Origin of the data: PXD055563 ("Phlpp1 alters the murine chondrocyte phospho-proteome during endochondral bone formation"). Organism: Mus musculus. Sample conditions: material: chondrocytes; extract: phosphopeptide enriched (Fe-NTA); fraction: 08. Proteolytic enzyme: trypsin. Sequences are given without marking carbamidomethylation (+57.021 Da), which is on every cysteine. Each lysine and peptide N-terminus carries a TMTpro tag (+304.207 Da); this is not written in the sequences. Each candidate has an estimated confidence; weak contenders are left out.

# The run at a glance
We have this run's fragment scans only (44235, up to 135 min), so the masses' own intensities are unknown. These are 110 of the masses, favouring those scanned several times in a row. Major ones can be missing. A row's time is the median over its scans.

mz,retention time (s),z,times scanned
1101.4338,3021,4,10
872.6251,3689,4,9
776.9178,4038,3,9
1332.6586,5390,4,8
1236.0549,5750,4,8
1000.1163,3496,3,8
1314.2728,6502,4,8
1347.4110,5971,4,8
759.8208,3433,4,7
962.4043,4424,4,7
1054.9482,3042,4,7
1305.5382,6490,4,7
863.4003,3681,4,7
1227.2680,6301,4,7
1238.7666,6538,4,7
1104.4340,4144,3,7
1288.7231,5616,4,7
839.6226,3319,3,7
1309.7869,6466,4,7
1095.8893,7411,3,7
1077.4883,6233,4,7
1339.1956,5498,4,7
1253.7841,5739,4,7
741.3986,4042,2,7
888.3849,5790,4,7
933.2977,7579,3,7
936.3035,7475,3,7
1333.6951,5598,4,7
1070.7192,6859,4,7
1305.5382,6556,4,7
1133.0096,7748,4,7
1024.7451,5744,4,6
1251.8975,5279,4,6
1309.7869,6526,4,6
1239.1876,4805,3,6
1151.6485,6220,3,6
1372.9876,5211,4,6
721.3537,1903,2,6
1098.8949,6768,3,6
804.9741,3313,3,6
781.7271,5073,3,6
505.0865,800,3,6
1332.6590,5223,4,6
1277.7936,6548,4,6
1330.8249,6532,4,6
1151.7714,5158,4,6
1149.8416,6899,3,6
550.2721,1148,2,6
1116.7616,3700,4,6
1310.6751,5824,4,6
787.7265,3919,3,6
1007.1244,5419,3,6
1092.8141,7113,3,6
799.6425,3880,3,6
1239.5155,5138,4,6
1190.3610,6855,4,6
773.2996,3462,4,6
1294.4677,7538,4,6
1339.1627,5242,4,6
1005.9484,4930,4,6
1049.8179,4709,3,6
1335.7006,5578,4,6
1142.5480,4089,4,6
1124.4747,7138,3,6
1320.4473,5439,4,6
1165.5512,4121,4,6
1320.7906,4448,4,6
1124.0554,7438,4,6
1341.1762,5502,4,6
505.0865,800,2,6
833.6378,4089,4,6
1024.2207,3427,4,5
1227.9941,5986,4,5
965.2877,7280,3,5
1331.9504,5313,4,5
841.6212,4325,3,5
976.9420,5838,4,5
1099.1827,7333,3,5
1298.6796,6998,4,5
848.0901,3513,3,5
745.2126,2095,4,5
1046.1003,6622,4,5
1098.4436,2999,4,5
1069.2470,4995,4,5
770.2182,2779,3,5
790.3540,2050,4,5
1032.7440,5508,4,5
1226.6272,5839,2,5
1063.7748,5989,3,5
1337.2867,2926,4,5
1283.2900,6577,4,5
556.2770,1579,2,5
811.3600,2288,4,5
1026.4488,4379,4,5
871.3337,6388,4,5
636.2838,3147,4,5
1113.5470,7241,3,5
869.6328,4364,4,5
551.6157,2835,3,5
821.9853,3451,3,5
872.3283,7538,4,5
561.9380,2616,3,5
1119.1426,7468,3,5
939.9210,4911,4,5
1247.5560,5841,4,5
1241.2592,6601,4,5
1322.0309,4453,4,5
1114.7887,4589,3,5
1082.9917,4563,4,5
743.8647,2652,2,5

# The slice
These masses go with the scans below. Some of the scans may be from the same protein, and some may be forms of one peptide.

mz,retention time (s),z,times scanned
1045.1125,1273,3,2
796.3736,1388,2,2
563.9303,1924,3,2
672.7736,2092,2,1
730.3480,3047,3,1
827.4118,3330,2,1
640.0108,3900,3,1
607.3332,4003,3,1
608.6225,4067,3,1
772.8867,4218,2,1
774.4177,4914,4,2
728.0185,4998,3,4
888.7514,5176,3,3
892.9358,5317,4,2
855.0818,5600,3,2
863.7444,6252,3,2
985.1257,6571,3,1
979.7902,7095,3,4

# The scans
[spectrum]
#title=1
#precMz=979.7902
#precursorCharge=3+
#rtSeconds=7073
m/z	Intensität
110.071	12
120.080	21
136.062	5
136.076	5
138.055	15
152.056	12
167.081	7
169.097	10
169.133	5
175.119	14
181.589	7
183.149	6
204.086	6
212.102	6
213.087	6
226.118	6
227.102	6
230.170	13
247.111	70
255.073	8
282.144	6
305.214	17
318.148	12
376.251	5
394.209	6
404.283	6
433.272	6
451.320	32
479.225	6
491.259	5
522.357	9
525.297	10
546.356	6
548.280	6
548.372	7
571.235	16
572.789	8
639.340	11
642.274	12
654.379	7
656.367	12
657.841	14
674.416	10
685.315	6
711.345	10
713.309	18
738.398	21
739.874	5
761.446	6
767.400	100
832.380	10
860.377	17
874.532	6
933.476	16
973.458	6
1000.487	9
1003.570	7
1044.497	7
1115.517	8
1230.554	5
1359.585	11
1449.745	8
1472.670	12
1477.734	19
Ion assignments: 175.119 y1 +R, 738.398 y6, 1000.487 y8 +FD, 1115.517 y9 +D, 1230.554 y10 +D, 1359.585 y11 +E, 1472.670 y12 +L, 376.251 b1 +A, 433.272 b2 +G, 546.356 b3 +L, 674.416 b4 +Q, 761.446 b5 +S, 874.532 b6 +L, 1003.570 b7 +E, 110.071 imm(H), 120.080 imm(F), 305.214 whole tag
Top hit: AGLQSLETS(ph)GHLEDDFDMFALTR 65% or AGLQSLET(ph)SGHLEDDFDMFALTR 35%

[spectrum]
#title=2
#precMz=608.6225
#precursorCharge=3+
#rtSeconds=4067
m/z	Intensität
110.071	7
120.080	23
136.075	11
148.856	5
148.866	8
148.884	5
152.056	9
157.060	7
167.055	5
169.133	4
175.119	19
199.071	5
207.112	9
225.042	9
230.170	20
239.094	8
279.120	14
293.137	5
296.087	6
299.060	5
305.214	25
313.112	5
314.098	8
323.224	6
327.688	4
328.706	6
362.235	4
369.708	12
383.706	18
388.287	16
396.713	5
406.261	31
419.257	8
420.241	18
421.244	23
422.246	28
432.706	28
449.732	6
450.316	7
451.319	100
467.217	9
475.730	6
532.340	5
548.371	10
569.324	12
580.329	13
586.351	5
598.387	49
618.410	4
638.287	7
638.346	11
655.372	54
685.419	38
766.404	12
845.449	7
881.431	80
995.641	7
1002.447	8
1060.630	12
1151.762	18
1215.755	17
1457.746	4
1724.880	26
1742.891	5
Ion assignments: 451.319 y1 +K, 598.387 y2 +F, 685.419 y3 +S, 845.449 y4 +C, 406.261 b1 +T, 569.324 b2 +Y, 638.346 b3-H3PO4, 766.404 b4-H3PO4, 881.431 b5-H3PO4, 120.080 imm(F), 136.075 imm(Y), 305.214 whole tag
Top hit: TYS(ph)QDCSFK 99%

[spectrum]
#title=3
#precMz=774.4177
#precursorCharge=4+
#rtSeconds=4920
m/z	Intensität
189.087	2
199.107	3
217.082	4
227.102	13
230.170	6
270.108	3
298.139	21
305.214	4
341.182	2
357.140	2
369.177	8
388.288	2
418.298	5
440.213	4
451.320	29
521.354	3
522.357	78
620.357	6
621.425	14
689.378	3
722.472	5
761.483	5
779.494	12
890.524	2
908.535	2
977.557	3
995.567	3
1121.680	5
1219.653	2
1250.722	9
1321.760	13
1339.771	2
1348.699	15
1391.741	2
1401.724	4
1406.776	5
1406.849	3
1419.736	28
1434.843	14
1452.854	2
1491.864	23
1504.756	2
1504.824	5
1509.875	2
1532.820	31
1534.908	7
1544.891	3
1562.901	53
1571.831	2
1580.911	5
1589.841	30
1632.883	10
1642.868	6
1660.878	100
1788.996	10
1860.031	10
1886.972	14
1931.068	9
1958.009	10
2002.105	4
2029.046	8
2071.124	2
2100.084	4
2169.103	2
Ion assignments: 451.320 y1 +K, 522.357 y2 +A, 621.425 y3 +V, 722.472 y4 +T, 779.494 y5 +G, 908.535 y6 +E, 995.567 y7 +S, 418.298 b1 +L, 620.357 b3 +SD, 1219.653 b5 +S(ph)K, 1348.699 b6 +E, 1419.736 b7 +A, 1532.820 b8 +L, 1589.841 b9 +G, 1660.878 b10 +A, 1886.972 b12 +PE, 1958.009 b13 +A, 2029.046 b14 +A, 2100.084 b15 +A, 761.483 y5-H2O, 890.524 y6-H2O, 977.557 y7-H2O, 689.378 b4-H3PO4, 1121.680 b5-H3PO4, 1250.722 b6-H3PO4, 1321.760 b7-H3PO4, 1401.724 b7-H2O, 1434.843 b8-H3PO4, 1491.864 b9-H3PO4, 1571.831 b9-H2O, 1562.901 b10-H3PO4, 1642.868 b10-H2O, 1788.996 b12-H3PO4, 1860.031 b13-H3PO4, 1931.068 b14-H3PO4, 2002.105 b15-H3PO4, 2169.103 b16-H2O, 1391.741 a7, 1504.824 a8, 1632.883 a10, 189.087 internal SE-CO, 199.107 internal PE-CO, 217.082 internal SE, 227.102 internal PE, 298.139 internal APE, 369.177 internal APEA, 440.213 internal PEAAA, 305.214 whole tag
Top hit: LSDS(ph)KEALGAPEAAASEGTVAK 95%

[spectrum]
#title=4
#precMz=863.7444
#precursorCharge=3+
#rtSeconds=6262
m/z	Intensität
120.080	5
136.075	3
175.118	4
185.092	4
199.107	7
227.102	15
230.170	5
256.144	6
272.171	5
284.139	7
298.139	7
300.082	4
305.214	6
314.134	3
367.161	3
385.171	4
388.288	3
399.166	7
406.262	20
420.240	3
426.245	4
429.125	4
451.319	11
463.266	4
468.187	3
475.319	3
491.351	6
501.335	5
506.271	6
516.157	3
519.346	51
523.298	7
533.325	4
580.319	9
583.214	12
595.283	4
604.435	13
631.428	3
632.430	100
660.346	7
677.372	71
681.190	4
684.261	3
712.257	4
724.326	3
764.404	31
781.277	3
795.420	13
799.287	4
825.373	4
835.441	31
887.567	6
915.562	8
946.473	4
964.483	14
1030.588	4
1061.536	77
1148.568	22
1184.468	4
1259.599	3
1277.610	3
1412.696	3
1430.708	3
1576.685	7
Ion assignments: 175.118 y1 +R, 272.171 y2 +P, 426.245 y4 +PG, 523.298 y5 +P, 580.319 y6 +G, 677.372 y7 +P, 764.404 y8 +S, 835.441 y9 +A, 964.483 y10 +E, 1061.536 y11 +P, 1148.568 y12 +S, 1277.610 y13 +E, 406.262 b1 +T, 519.346 b2 +L, 632.430 b3 +L, 915.562 b5 +PW, 1030.588 b6 +D, 506.271 y5-NH3, 660.346 y7-NH3, 946.473 y10-H2O, 1259.599 y13-H2O, 1576.685 y16-H3PO4, 501.335 b2-H2O, 1430.708 b10-H3PO4, 491.351 a2, 604.435 a3, 887.567 a5, 185.092 internal SP, 199.107 internal PE-CO, 227.102 internal PE, 256.144 internal PW-CO, 284.139 internal PW, 298.139 internal PEA, 314.134 internal ESP, 385.171 internal SPEA, 399.166 internal PWD, 681.190 internal PWDS(ph)D, 305.214 whole tag
Top hit: TLLPWDS(ph)DESPEASPGPPGPR 98%

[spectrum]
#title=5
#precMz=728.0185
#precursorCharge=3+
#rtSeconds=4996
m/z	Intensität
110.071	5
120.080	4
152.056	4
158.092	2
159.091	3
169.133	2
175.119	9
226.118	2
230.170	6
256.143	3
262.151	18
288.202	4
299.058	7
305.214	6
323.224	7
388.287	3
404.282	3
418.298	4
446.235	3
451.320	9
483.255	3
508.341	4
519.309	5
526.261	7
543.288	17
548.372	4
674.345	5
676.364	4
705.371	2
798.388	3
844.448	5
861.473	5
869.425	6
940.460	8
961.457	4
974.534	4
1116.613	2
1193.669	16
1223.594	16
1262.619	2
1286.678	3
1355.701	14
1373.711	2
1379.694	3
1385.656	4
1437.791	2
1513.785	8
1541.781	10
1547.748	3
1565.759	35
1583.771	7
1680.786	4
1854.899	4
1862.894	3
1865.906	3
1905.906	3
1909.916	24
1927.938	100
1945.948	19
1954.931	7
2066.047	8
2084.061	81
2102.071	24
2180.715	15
Ion assignments: 175.119 y1 +R, 262.151 y2 +S, 446.235 y4 +PS, 543.288 y5 +P, 404.282 b1 +V, 519.309 b2 +D, 705.371 b4 +GE, 861.473 b5 +R, 1286.678 b9, 158.092 y1-NH3, 526.261 y5-NH3, 798.388 y7-H3PO4, 869.425 y8-H3PO4, 940.460 y9-H3PO4, 1223.594 y11-H3PO4, 1379.694 y12-H3PO4, 1565.759 y14-H3PO4, 1680.786 y15-H3PO4, 844.448 b5-NH3, 1355.701 b10-H3PO4, 1541.781 b11-H3PO4, 159.091 imm(W), 305.214 whole tag
Top hit: VDGERPWAAS(ph)WPPSSR 99%

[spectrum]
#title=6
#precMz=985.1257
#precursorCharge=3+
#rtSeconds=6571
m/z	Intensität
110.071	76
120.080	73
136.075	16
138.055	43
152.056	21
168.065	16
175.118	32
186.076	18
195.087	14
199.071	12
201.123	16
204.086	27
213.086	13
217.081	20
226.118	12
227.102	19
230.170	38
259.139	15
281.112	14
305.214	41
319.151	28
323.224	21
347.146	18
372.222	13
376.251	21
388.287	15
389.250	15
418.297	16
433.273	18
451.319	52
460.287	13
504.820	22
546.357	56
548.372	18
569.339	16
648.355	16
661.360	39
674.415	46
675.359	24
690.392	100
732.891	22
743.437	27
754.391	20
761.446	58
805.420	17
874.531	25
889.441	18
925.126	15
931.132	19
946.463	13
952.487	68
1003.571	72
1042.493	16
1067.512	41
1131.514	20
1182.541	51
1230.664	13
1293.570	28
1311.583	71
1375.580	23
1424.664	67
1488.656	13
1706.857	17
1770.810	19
Ion assignments: 175.118 y1 +R, 389.250 y3 +LT, 460.287 y4 +A, 754.391 y6 +M(ox)F, 1131.514 y9 +DFD, 1375.580 y11 +ED, 1488.656 y12 +L, 376.251 b1 +A, 433.273 b2 +G, 546.357 b3 +L, 674.415 b4 +Q, 761.446 b5 +S, 874.531 b6 +L, 1003.571 b7 +E, 259.139 y2-NH3, 372.222 y3-NH3, 690.392 y6-CH4SO, 952.487 y8-CH4SO, 1067.512 y9-CH4SO, 1182.541 y10-CH4SO, 1311.583 y11-CH4SO, 1424.664 y12-CH4SO, 743.437 b5-H2O, 1230.664 b10-H3PO4, 805.420 b13-H3PO4++, 110.071 imm(H), 120.080 imm(F), 305.214 whole tag
Top hit: AGLQSLETS(ph)GHLEDDFDM(ox)FALTR 75% or AGLQSLET(ph)SGHLEDDFDM(ox)FALTR 25%

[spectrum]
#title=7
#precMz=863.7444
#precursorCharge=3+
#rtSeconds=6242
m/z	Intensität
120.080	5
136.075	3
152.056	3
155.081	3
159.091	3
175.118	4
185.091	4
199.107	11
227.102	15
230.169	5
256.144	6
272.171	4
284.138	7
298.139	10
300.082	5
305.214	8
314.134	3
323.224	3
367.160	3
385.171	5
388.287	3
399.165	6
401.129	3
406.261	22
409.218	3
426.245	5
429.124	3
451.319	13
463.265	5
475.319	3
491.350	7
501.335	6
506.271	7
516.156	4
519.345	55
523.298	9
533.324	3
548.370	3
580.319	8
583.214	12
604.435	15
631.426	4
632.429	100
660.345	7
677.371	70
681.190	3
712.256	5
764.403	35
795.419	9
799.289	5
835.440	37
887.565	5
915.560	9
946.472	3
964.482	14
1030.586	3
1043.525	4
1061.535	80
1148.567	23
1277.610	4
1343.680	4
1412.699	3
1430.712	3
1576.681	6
The same precursor as scan 4 and at about the same time. Shared peaks include scan 4's y6, y7, y8, y9, y10, y11, y12 and y13.
Ion assignments: 175.118 y1 +R, 272.171 y2 +P, 426.245 y4 +PG, 523.298 y5 +P, 580.319 y6 +G, 677.371 y7 +P, 764.403 y8 +S, 835.440 y9 +A, 964.482 y10 +E, 1061.535 y11 +P, 1148.567 y12 +S, 1277.610 y13 +E, 406.261 b1 +T, 519.345 b2 +L, 632.429 b3 +L, 915.560 b5 +PW, 1030.586 b6 +D, 409.218 y4-NH3, 506.271 y5-NH3, 660.345 y7-NH3, 946.472 y10-H2O, 1043.525 y11-H2O, 1576.681 y16-H3PO4, 501.335 b2-H2O, 1343.680 b9-H3PO4, 1430.712 b10-H3PO4, 491.350 a2, 604.435 a3, 887.565 a5, 155.081 internal PG, 185.091 internal SP, 199.107 internal PE-CO, 227.102 internal PE, 256.144 internal PW-CO, 284.138 internal PW, 298.139 internal PEA, 314.134 internal ESP, 385.171 internal SPEA, 399.165 internal PWD, 681.190 internal PWDS(ph)D, 159.091 imm(W), 305.214 whole tag
Top hit: TLLPWDS(ph)DESPEASPGPPGPR 99%

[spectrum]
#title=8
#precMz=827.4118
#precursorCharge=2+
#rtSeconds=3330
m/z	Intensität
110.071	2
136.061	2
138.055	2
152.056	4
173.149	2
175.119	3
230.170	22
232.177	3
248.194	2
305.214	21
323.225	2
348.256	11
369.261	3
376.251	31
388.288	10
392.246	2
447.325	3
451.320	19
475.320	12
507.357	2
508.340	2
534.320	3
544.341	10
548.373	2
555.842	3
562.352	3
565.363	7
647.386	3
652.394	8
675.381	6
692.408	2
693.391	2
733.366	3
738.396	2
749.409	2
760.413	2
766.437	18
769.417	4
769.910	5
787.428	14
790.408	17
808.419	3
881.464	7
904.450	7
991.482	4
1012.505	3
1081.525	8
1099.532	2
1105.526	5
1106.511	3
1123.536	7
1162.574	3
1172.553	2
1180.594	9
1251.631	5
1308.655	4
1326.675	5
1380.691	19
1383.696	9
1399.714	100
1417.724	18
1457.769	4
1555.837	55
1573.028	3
Ion assignments: 451.320 y1 +K, 565.363 y2 +N, 652.394 y3 +S, 766.437 y4 +N, 881.464 y5 +D, 1012.505 y6 +M, 376.251 b1 +A, 475.320 b2 +V, 749.409 y4-NH3, 1081.525 y7-H3PO4, 1180.594 y8-H3PO4, 544.341 b3-H3PO4, 675.381 b4-H3PO4, 790.408 b5-H3PO4, 904.450 b6-H3PO4, 991.482 b7-H3PO4, 1105.526 b8-H3PO4, 348.256 a1, 447.325 a2, 305.214 whole tag
Top hit: AVS(ph)MDNSNK 99%

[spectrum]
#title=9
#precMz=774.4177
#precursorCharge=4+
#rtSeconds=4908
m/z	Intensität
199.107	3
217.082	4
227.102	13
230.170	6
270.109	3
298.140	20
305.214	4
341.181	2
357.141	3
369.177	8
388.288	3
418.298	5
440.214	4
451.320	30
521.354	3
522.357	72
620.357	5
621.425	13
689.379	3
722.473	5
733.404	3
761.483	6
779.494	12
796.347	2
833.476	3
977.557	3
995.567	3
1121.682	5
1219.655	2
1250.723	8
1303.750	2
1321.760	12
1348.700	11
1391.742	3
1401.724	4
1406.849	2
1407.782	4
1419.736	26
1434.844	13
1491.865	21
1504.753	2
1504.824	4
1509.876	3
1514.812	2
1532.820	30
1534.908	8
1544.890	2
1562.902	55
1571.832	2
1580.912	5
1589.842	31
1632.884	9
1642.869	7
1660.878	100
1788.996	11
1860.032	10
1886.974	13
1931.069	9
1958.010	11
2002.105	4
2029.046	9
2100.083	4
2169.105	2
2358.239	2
Same precursor as scan 3 and at about the same time. Shared peaks include that scan's b14, b15, y1, y2, y3, y4, y5 and y7.
Ion assignments: 451.320 y1 +K, 522.357 y2 +A, 621.425 y3 +V, 722.473 y4 +T, 779.494 y5 +G, 995.567 y7 +SE, 418.298 b1 +L, 620.357 b3 +SD, 1219.655 b5 +S(ph)K, 1348.700 b6 +E, 1419.736 b7 +A, 1532.820 b8 +L, 1589.842 b9 +G, 1660.878 b10 +A, 1886.974 b12 +PE, 1958.010 b13 +A, 2029.046 b14 +A, 2100.083 b15 +A, 761.483 y5-H2O, 977.557 y7-H2O, 689.379 b4-H3PO4, 1121.682 b5-H3PO4, 1250.723 b6-H3PO4, 1321.760 b7-H3PO4, 1401.724 b7-H2O, 1434.844 b8-H3PO4, 1514.812 b8-H2O, 1491.865 b9-H3PO4, 1571.832 b9-H2O, 1562.902 b10-H3PO4, 1642.869 b10-H2O, 1788.996 b12-H3PO4, 1860.032 b13-H3PO4, 1931.069 b14-H3PO4, 2002.105 b15-H3PO4, 2169.105 b16-H2O, 1391.742 a7, 1504.824 a8, 1632.884 a10, 199.107 internal PE-CO, 217.082 internal SE, 227.102 internal PE, 298.140 internal APE, 369.177 internal APEA, 440.214 internal PEAAA, 305.214 whole tag
Top hit: LSDS(ph)KEALGAPEAAASEGTVAK 95%

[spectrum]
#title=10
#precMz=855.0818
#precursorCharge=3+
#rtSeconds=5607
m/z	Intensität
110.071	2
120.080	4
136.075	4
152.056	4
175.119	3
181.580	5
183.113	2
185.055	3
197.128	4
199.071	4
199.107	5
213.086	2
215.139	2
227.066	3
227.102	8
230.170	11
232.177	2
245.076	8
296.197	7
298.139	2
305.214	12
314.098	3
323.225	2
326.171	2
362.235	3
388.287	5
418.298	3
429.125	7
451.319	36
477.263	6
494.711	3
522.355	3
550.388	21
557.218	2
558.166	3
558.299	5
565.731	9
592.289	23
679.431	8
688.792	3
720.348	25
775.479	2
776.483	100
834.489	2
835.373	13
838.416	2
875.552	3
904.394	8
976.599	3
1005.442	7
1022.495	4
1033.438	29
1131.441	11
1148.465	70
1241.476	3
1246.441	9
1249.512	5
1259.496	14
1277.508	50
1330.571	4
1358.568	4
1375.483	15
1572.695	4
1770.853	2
Ion assignments: 451.319 y1 +K, 550.388 y2 +V, 679.431 y3 +E, 776.483 y4 +P, 875.552 y5 +V, 976.599 y6 +T, 362.235 b1 +G, 477.263 b2 +D, 592.289 b3 +D, 720.348 b4 +Q, 835.373 b5 +D, 1246.441 b8 +S(ph)ED, 1375.483 b9 +E, 904.394 b6-H3PO4, 1033.438 b7-H3PO4, 1148.465 b8-H3PO4, 1277.508 b9-H3PO4, 197.128 internal VP, 199.107 internal PE-CO, 215.139 internal LT, 227.066 internal ED-H2O, 227.102 internal PE, 245.076 internal ED, 326.171 internal VPE, 305.214 whole tag
Top hit: GDDQDS(ph)EDEVLTVPEVK 99%

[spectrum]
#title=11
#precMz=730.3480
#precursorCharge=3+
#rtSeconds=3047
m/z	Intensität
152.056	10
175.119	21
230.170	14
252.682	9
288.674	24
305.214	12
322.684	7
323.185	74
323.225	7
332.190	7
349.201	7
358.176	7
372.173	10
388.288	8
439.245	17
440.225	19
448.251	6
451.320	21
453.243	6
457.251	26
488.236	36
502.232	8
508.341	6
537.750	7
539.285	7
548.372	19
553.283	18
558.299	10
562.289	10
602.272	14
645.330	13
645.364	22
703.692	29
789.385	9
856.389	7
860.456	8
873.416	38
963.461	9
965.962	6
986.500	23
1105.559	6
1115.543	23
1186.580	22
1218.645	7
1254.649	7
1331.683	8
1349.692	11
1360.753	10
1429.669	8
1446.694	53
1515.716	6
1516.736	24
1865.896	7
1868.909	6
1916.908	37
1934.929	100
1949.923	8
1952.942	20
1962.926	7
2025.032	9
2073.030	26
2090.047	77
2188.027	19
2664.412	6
Ion assignments: 175.119 y1 +R, 457.251 y4 +PAN, 558.299 y5 +T, 645.330 y6 +S, 873.416 y8 +NN, 986.500 y9 +I, 1115.543 y10 +E, 1186.580 y11 +A, 1446.694 y13 +PY, 288.674 b2++ +RD, 372.173 b3++ +S(ph), 502.232 b5++ +PY, 537.750 b6++ +A, 602.272 b7++ +E, 440.225 y4-NH3, 856.389 y8-NH3, 1429.669 y13-NH3, 1515.716 y14-H3PO4, 645.364 b3-H3PO4, 323.185 b3-H3PO4++, 453.243 b5-H3PO4++, 1105.559 b7-H3PO4, 553.283 b7-H3PO4++, 1218.645 b8-H3PO4, 305.214 whole tag
Top hit: RDS(ph)PYAEINNSTPANR 99%

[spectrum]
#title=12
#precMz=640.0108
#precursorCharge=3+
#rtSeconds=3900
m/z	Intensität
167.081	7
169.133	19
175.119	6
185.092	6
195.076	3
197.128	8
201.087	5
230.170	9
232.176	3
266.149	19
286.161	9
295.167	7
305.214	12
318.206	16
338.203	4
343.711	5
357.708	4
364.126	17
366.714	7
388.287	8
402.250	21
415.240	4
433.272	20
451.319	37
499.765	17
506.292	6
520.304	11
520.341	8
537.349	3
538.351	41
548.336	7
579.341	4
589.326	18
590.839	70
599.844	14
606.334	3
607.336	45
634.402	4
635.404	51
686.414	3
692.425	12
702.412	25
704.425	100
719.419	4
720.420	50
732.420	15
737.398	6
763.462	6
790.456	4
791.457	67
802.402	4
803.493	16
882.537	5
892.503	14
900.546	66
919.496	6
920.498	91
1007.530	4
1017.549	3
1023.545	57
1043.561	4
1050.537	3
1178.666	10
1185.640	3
Ion assignments: 451.319 y1 +K, 538.351 y2 +S, 635.404 y3 +P, 318.206 y3++, 802.402 y4 +S(ph), 499.765 y6++ +PV, 433.272 b1 +Q, 520.304 b2 +S, 607.336 b3 +S, 720.420 b4 +L, 791.457 b5 +A, 920.498 b6 +E, 1017.549 b7 +P, 520.341 y2-H2O, 704.425 y4-H3PO4, 803.493 y5-H3PO4, 402.250 y5-H3PO4++, 900.546 y6-H3PO4, 589.326 b3-H2O, 702.412 b4-H2O, 1185.640 b9-H3PO4, 579.341 a3, 692.425 a4, 763.462 a5, 892.503 a6, 167.081 internal PS-H2O, 169.133 internal PV-CO, 185.092 internal PS, 197.128 internal PV, 201.087 internal AE, 364.126 internal PVS(ph), 305.214 whole tag
Top hit: QSSLAEPVS(ph)PSK 99%

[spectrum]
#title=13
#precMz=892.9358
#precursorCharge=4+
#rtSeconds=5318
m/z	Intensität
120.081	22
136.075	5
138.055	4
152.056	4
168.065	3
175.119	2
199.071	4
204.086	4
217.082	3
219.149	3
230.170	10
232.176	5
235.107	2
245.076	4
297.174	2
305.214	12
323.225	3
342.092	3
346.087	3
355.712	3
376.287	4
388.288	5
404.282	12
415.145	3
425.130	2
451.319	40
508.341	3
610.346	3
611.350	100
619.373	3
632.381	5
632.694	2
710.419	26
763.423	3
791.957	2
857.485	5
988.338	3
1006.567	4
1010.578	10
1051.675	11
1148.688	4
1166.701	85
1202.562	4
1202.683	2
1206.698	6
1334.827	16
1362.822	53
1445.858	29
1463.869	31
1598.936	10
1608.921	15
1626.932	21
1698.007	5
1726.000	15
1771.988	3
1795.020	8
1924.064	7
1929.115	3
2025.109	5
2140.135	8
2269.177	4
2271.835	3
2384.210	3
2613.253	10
Ion assignments: 451.319 y1 +K, 611.350 y2 +C, 710.419 y3 +V, 355.712 y3++, 857.485 y4 +F, 1202.562 y7 +DDD, 404.282 b1 +V, 619.373 b3 +SQ, 1051.675 b4 +K, 1166.701 b5 +D, 632.381 b6++ +P, 1362.822 b7 +V, 1463.869 b8 +T, 1626.932 b9 +Y, 1726.000 b10 +V, 1148.688 b5-H2O, 1445.858 b8-H2O, 1608.921 b9-H2O, 1795.020 b11-H3PO4, 1924.064 b12-H3PO4, 2025.109 b13-H3PO4, 2140.135 b14-H3PO4, 2269.177 b15-H3PO4, 2384.210 b16-H3PO4, 376.287 a1, 1334.827 a7, 1598.936 a9, 1698.007 a10, 199.071 internal TD-H2O, 217.082 internal TD, 245.076 internal DE, 346.087 internal DDD, 763.423 internal SQKD, 120.081 imm(F), 136.075 imm(Y), 305.214 whole tag
Top hit: VSQKDPVTYVS(ph)ETDEDDDFVCK 90% or VSQKDPVTYVSET(ph)DEDDDFVCK 10%

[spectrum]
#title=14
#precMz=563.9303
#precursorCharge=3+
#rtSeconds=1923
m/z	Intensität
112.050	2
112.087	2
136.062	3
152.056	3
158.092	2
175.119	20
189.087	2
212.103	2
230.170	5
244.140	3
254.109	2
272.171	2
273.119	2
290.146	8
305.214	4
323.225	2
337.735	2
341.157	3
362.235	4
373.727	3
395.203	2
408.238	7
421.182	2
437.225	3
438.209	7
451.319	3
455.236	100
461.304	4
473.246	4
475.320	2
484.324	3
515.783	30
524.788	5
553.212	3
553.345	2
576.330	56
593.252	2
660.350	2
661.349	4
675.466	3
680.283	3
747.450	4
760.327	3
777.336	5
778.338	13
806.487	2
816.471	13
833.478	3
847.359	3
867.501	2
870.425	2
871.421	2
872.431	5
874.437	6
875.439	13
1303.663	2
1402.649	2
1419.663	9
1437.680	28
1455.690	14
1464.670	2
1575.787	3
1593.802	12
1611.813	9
Ion assignments: 175.119 y1 +R, 290.146 y2 +D, 593.252 y5 +SSE, 680.283 y6 +S, 777.336 y7 +P, 362.235 b1 +G, 475.320 b2 +L, 373.727 b4++ +RD, 158.092 y1-NH3, 273.119 y2-NH3, 408.238 b5-H3PO4++, 112.087 imm(R-NH3), 305.214 whole tag
Top hit: GLRDS(ph)PSSSEDR 90%

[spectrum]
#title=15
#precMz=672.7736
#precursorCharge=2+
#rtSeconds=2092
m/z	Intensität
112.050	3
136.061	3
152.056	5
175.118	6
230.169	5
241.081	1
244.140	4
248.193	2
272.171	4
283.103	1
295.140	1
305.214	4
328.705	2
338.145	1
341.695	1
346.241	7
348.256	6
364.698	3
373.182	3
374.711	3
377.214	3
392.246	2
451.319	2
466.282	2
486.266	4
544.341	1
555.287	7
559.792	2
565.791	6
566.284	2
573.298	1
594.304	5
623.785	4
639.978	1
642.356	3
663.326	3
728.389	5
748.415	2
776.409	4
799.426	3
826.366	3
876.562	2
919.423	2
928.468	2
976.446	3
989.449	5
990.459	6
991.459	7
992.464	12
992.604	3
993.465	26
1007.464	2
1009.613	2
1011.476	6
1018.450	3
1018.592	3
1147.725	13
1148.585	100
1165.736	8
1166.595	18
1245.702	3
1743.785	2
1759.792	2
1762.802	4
Ion assignments: 175.118 y1 +R, 392.246 b1 +S, 594.304 b3 +SD, 244.140 y2-H3PO4, 373.182 y3-H3PO4, 486.266 y4-H3PO4, 663.326 b4-H3PO4, 776.409 b5-H3PO4, 623.785 parent-H3PO4++, 305.214 whole tag
Top hit: SSDS(ph)LES(ph)R 65% or SS(ph)DSLES(ph)R 20%

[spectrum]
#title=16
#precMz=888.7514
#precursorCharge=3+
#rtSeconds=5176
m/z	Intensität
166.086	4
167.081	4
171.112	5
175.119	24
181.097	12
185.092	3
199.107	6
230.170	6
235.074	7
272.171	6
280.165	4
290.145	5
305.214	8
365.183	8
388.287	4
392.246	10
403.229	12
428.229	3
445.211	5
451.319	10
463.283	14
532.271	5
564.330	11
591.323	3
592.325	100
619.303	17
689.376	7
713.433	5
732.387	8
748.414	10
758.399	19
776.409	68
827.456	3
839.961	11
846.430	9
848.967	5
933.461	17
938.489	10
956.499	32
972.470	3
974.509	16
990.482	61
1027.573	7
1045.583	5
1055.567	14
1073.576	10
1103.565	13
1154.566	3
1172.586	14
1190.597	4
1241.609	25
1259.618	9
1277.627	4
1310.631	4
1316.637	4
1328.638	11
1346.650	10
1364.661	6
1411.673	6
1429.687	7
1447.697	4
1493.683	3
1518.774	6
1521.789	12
Ion assignments: 175.119 y1 +R, 290.145 y2 +D, 403.229 y3 +L, 532.271 y4 +E, 619.303 y5 +S, 732.387 y6 +L, 846.430 y7 +N, 933.461 y8 +S, 990.482 y9 +G, 1103.565 y10 +L, 1190.597 y11 +S, 1277.627 y12 +S, 392.246 b1 +S, 463.283 b2 +A, 592.325 b3 +E, 689.376 b4 +P, 776.409 b5 +S, 974.509 b7 +PT, 1073.576 b8 +V, 972.470 y9-H2O, 1172.586 y11-H2O, 1259.618 y12-H2O, 1346.650 y13-H3PO4, 1493.683 y14-H3PO4, 758.399 b5-H2O, 956.499 b7-H2O, 1055.567 b8-H2O, 564.330 a3, 748.414 a5, 1045.583 a8, 167.081 internal PS-H2O, 171.112 internal LG, 181.097 internal PT-H2O, 185.092 internal PS, 199.107 internal PT, 445.211 internal PTVM(ox), 305.214 whole tag
Top hit: SAEPSPTVM(ox)S(ph)SSLGSNLSELDR 60% or SAEPSPTVM(ox)SS(ph)SLGSNLSELDR 25% or SAEPSPTVM(ox)SSS(ph)LGSNLSELDR 10%

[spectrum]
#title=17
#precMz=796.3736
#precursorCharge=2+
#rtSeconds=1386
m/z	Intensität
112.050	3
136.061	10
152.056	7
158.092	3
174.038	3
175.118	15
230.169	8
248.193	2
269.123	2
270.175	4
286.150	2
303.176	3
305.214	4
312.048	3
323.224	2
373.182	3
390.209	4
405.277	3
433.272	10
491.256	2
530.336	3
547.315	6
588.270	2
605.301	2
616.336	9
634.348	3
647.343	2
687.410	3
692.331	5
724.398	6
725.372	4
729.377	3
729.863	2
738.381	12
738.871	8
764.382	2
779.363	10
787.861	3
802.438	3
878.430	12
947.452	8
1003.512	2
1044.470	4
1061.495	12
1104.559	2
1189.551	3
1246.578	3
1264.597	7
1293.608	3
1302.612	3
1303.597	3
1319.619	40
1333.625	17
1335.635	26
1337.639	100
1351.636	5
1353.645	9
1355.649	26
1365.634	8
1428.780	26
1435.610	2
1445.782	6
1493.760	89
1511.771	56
Ion assignments: 175.118 y1 +R, 303.176 y2 +Q, 390.209 y3 +S, 491.256 y4 +T, 605.301 y5 +N, 692.331 y6 +S, 779.363 y7 +S, 878.430 y8 +V, 433.272 b1 +Q, 547.315 b2 +N, 158.092 y1-NH3, 286.150 y2-NH3, 373.182 y3-NH3, 588.270 y5-NH3, 947.452 y9-H3PO4, 1061.495 y10-H3PO4, 616.336 b3-H3PO4, 802.438 b5-H3PO4, 1003.512 b7-H3PO4, 1104.559 b8-H3PO4, 405.277 a1, 787.861 parent-NH3++, 305.214 whole tag
Top hit: QNS(ph)VSSNTSQR 99%

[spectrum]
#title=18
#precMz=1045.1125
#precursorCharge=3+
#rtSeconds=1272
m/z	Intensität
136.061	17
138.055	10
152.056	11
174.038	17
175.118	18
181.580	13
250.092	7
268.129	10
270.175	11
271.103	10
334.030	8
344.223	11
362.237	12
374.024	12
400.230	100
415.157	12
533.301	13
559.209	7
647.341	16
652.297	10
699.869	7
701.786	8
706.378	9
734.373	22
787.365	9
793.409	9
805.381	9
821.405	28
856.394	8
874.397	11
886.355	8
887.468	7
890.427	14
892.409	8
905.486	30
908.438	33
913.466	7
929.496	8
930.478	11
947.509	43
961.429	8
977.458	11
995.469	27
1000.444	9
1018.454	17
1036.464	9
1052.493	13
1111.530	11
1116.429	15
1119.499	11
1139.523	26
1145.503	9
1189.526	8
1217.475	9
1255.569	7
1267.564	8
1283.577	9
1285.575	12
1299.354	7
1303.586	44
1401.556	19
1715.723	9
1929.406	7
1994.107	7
Ion assignments: nothing assigned
Top hit: no peptide assigned

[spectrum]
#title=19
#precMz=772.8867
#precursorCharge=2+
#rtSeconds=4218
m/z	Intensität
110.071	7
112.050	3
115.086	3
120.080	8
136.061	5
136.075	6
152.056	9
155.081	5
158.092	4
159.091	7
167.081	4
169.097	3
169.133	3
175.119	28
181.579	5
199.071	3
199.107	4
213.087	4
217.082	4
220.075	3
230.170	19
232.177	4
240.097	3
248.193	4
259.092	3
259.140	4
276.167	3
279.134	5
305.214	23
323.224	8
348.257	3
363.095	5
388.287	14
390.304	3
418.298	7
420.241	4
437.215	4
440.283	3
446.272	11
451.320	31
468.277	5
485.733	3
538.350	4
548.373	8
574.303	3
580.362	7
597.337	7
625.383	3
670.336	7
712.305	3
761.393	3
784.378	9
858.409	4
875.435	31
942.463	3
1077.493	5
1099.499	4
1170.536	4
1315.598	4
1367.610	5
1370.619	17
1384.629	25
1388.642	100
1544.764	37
Ion assignments: 175.119 y1 +R, 276.167 y2 +T, 446.272 y4 +AV, 761.393 y6 +WE, 875.435 y7 +N, 1077.493 y9 +SD, 468.277 b1 +Y, 670.336 b3 +SD, 784.378 b4 +N, 1099.499 b6 +WE, 1170.536 b7 +A, 158.092 y1-NH3, 259.140 y2-NH3, 858.409 y7-NH3, 440.283 a1, 1544.764 parent, 136.075 imm(Y), 159.091 imm(W), 305.214 whole tag
Top hit: YSDNWEAVTR 99%

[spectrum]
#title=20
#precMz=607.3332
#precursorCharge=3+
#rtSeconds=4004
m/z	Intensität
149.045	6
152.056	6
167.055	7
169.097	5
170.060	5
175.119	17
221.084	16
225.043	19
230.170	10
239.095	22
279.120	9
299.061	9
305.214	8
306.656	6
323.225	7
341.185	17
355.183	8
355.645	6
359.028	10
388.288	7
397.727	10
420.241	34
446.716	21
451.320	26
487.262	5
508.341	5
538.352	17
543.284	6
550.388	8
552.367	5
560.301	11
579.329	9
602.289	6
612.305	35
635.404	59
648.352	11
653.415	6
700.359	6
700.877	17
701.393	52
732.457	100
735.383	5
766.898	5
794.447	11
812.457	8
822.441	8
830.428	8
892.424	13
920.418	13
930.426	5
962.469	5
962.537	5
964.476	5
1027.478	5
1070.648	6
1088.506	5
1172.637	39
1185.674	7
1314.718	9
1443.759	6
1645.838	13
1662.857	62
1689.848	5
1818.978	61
Ion assignments: 175.119 y1 +R, 701.393 y6, 1172.637 y10, 700.877 y12++ +ID, 420.241 b1 +D, 648.352 b3 +ID, 735.383 b4 +S, 560.301 b7++ +LRD, 766.898 b11++, 305.214 whole tag
Top hit: DIDSLRDPSTQLR 99%

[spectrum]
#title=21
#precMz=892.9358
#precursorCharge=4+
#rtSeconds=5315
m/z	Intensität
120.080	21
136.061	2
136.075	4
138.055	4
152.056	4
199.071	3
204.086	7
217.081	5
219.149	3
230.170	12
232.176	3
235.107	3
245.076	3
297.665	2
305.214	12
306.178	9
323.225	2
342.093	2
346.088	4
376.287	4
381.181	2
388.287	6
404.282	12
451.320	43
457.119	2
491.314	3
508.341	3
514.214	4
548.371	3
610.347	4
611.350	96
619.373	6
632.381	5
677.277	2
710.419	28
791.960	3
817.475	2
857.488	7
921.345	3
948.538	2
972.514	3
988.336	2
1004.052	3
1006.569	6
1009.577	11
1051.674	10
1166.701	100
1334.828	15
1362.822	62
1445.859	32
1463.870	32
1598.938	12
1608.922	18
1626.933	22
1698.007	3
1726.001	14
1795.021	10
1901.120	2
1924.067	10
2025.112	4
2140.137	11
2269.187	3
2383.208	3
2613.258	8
The same precursor as scan 13 and at about the same time. Recurring here: scan 13's b7, b8, b9, b10, y1, y2, y3 and y4.
Ion assignments: 451.320 y1 +K, 611.350 y2 +C, 306.178 y2++, 710.419 y3 +V, 857.488 y4 +F, 972.514 y5 +D, 404.282 b1 +V, 491.314 b2 +S, 619.373 b3 +Q, 1051.674 b4 +K, 1166.701 b5 +D, 632.381 b6++ +P, 1362.822 b7 +V, 1463.870 b8 +T, 1626.933 b9 +Y, 1726.001 b10 +V, 297.665 y2-NH3++, 1445.859 b8-H2O, 1608.922 b9-H2O, 1795.021 b11-H3PO4, 1924.067 b12-H3PO4, 2025.112 b13-H3PO4, 2140.137 b14-H3PO4, 2269.187 b15-H3PO4, 376.287 a1, 1334.828 a7, 1598.938 a9, 1698.007 a10, 199.071 internal TD-H2O, 217.081 internal TD, 245.076 internal DE, 346.088 internal DDD, 120.080 imm(F), 136.075 imm(Y), 305.214 whole tag
Top hit: VSQKDPVTYVS(ph)ETDEDDDFVCK 90% or VSQKDPVTYVSET(ph)DEDDDFVCK 10%

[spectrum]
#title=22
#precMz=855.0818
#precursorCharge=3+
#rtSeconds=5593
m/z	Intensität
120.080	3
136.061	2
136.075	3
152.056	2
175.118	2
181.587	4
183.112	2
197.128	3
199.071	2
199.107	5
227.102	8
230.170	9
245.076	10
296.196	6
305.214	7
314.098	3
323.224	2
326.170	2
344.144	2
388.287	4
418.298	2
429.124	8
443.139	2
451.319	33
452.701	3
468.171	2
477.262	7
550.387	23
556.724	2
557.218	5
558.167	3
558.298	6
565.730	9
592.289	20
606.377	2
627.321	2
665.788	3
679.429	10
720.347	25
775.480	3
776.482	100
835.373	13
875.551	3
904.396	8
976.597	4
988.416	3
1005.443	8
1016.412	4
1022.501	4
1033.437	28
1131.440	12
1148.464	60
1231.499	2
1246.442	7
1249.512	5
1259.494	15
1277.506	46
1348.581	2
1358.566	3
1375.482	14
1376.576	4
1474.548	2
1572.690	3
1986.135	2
The same precursor as scan 10 and at about the same time. The peaks in common include scan 10's b8, b9, y1, y2, y3, y4, y5 and y6.
Ion assignments: 451.319 y1 +K, 550.387 y2 +V, 679.429 y3 +E, 776.482 y4 +P, 875.551 y5 +V, 976.597 y6 +T, 477.262 b2 +GD, 592.289 b3 +D, 720.347 b4 +Q, 835.373 b5 +D, 1246.442 b8 +S(ph)ED, 1375.482 b9 +E, 1474.548 b10 +V, 904.396 b6-H3PO4, 1033.437 b7-H3PO4, 1148.464 b8-H3PO4, 1277.506 b9-H3PO4, 1376.576 b10-H3PO4, 197.128 internal VP, 199.107 internal PE-CO, 227.102 internal PE, 245.076 internal ED, 326.170 internal VPE, 344.144 internal DEV, 305.214 whole tag
Top hit: GDDQDS(ph)EDEVLTVPEVK 99%

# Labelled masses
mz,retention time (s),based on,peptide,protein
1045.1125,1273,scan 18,unknown,-
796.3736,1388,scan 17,QNS(ph)VSSNTSQR,Tom1
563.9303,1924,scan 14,GLRDS(ph)PSSSEDR,Tor1aip1
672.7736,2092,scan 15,SSDS(ph)LES(ph)R (site uncertain),Tor1aip1
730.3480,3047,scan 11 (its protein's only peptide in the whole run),RDS(ph)PYAEINNSTPANR,Megf10 (rests on one peptide)
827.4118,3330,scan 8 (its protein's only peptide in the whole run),AVS(ph)MDNSNK,Foxo3 (rests on one peptide)
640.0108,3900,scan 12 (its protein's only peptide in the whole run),QSSLAEPVS(ph)PSK,Akap10 (rests on one peptide)
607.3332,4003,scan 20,DIDSLRDPSTQLR,Igf2r
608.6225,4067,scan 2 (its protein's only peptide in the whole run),TYS(ph)QDCSFK,Pbrm1 (rests on one peptide)
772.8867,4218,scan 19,YSDNWEAVTR,Igf2r
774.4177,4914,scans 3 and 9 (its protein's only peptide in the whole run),LSDS(ph)KEALGAPEAAASEGTVAK,Utp20 (rests on one peptide)
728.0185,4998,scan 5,VDGERPWAAS(ph)WPPSSR,Pxn
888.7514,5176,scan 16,SAEPSPTVM(ox)S(ph)SSLGSNLSELDR (site uncertain),Pxn
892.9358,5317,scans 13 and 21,VSQKDPVTYVS(ph)ETDEDDDFVCK (site uncertain),Rfc1
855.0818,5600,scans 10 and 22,GDDQDS(ph)EDEVLTVPEVK,Igf2r
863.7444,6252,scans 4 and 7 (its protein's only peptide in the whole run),TLLPWDS(ph)DESPEASPGPPGPR,Kmt2b (rests on one peptide)
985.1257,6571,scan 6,AGLQSLETS(ph)GHLEDDFDM(ox)FALTR (site uncertain),Tom1
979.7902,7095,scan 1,AGLQSLETS(ph)GHLEDDFDMFALTR (site uncertain),Tom1

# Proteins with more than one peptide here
- Scans 1, 6 and 17: 2 peptides of Target of Myb1 membrane trafficking protein (Tom1, O88746). These scans cover residues 178-188 and 351-373 of its 492 residues.
- Scans 5 and 16: 2 peptides of Paxillin (Pxn, A0A1D5RMM8). These scans cover residues 126-147 and 756-771 of its 1062 residues.
- Scans 10, 19, 20 and 22: 3 peptides of Cation-independent mannose-6-phosphate receptor (Igf2r, Q07113). These scans cover residues 209-221, 1380-1389 and 2396-2412 of its 2483 residues.
- Scans 14 and 15: 2 peptides of Torsin-1A-interacting protein 1 (Tor1aip1, Q921T2). These scans cover residues 147-158 and 252-259 of its 595 residues.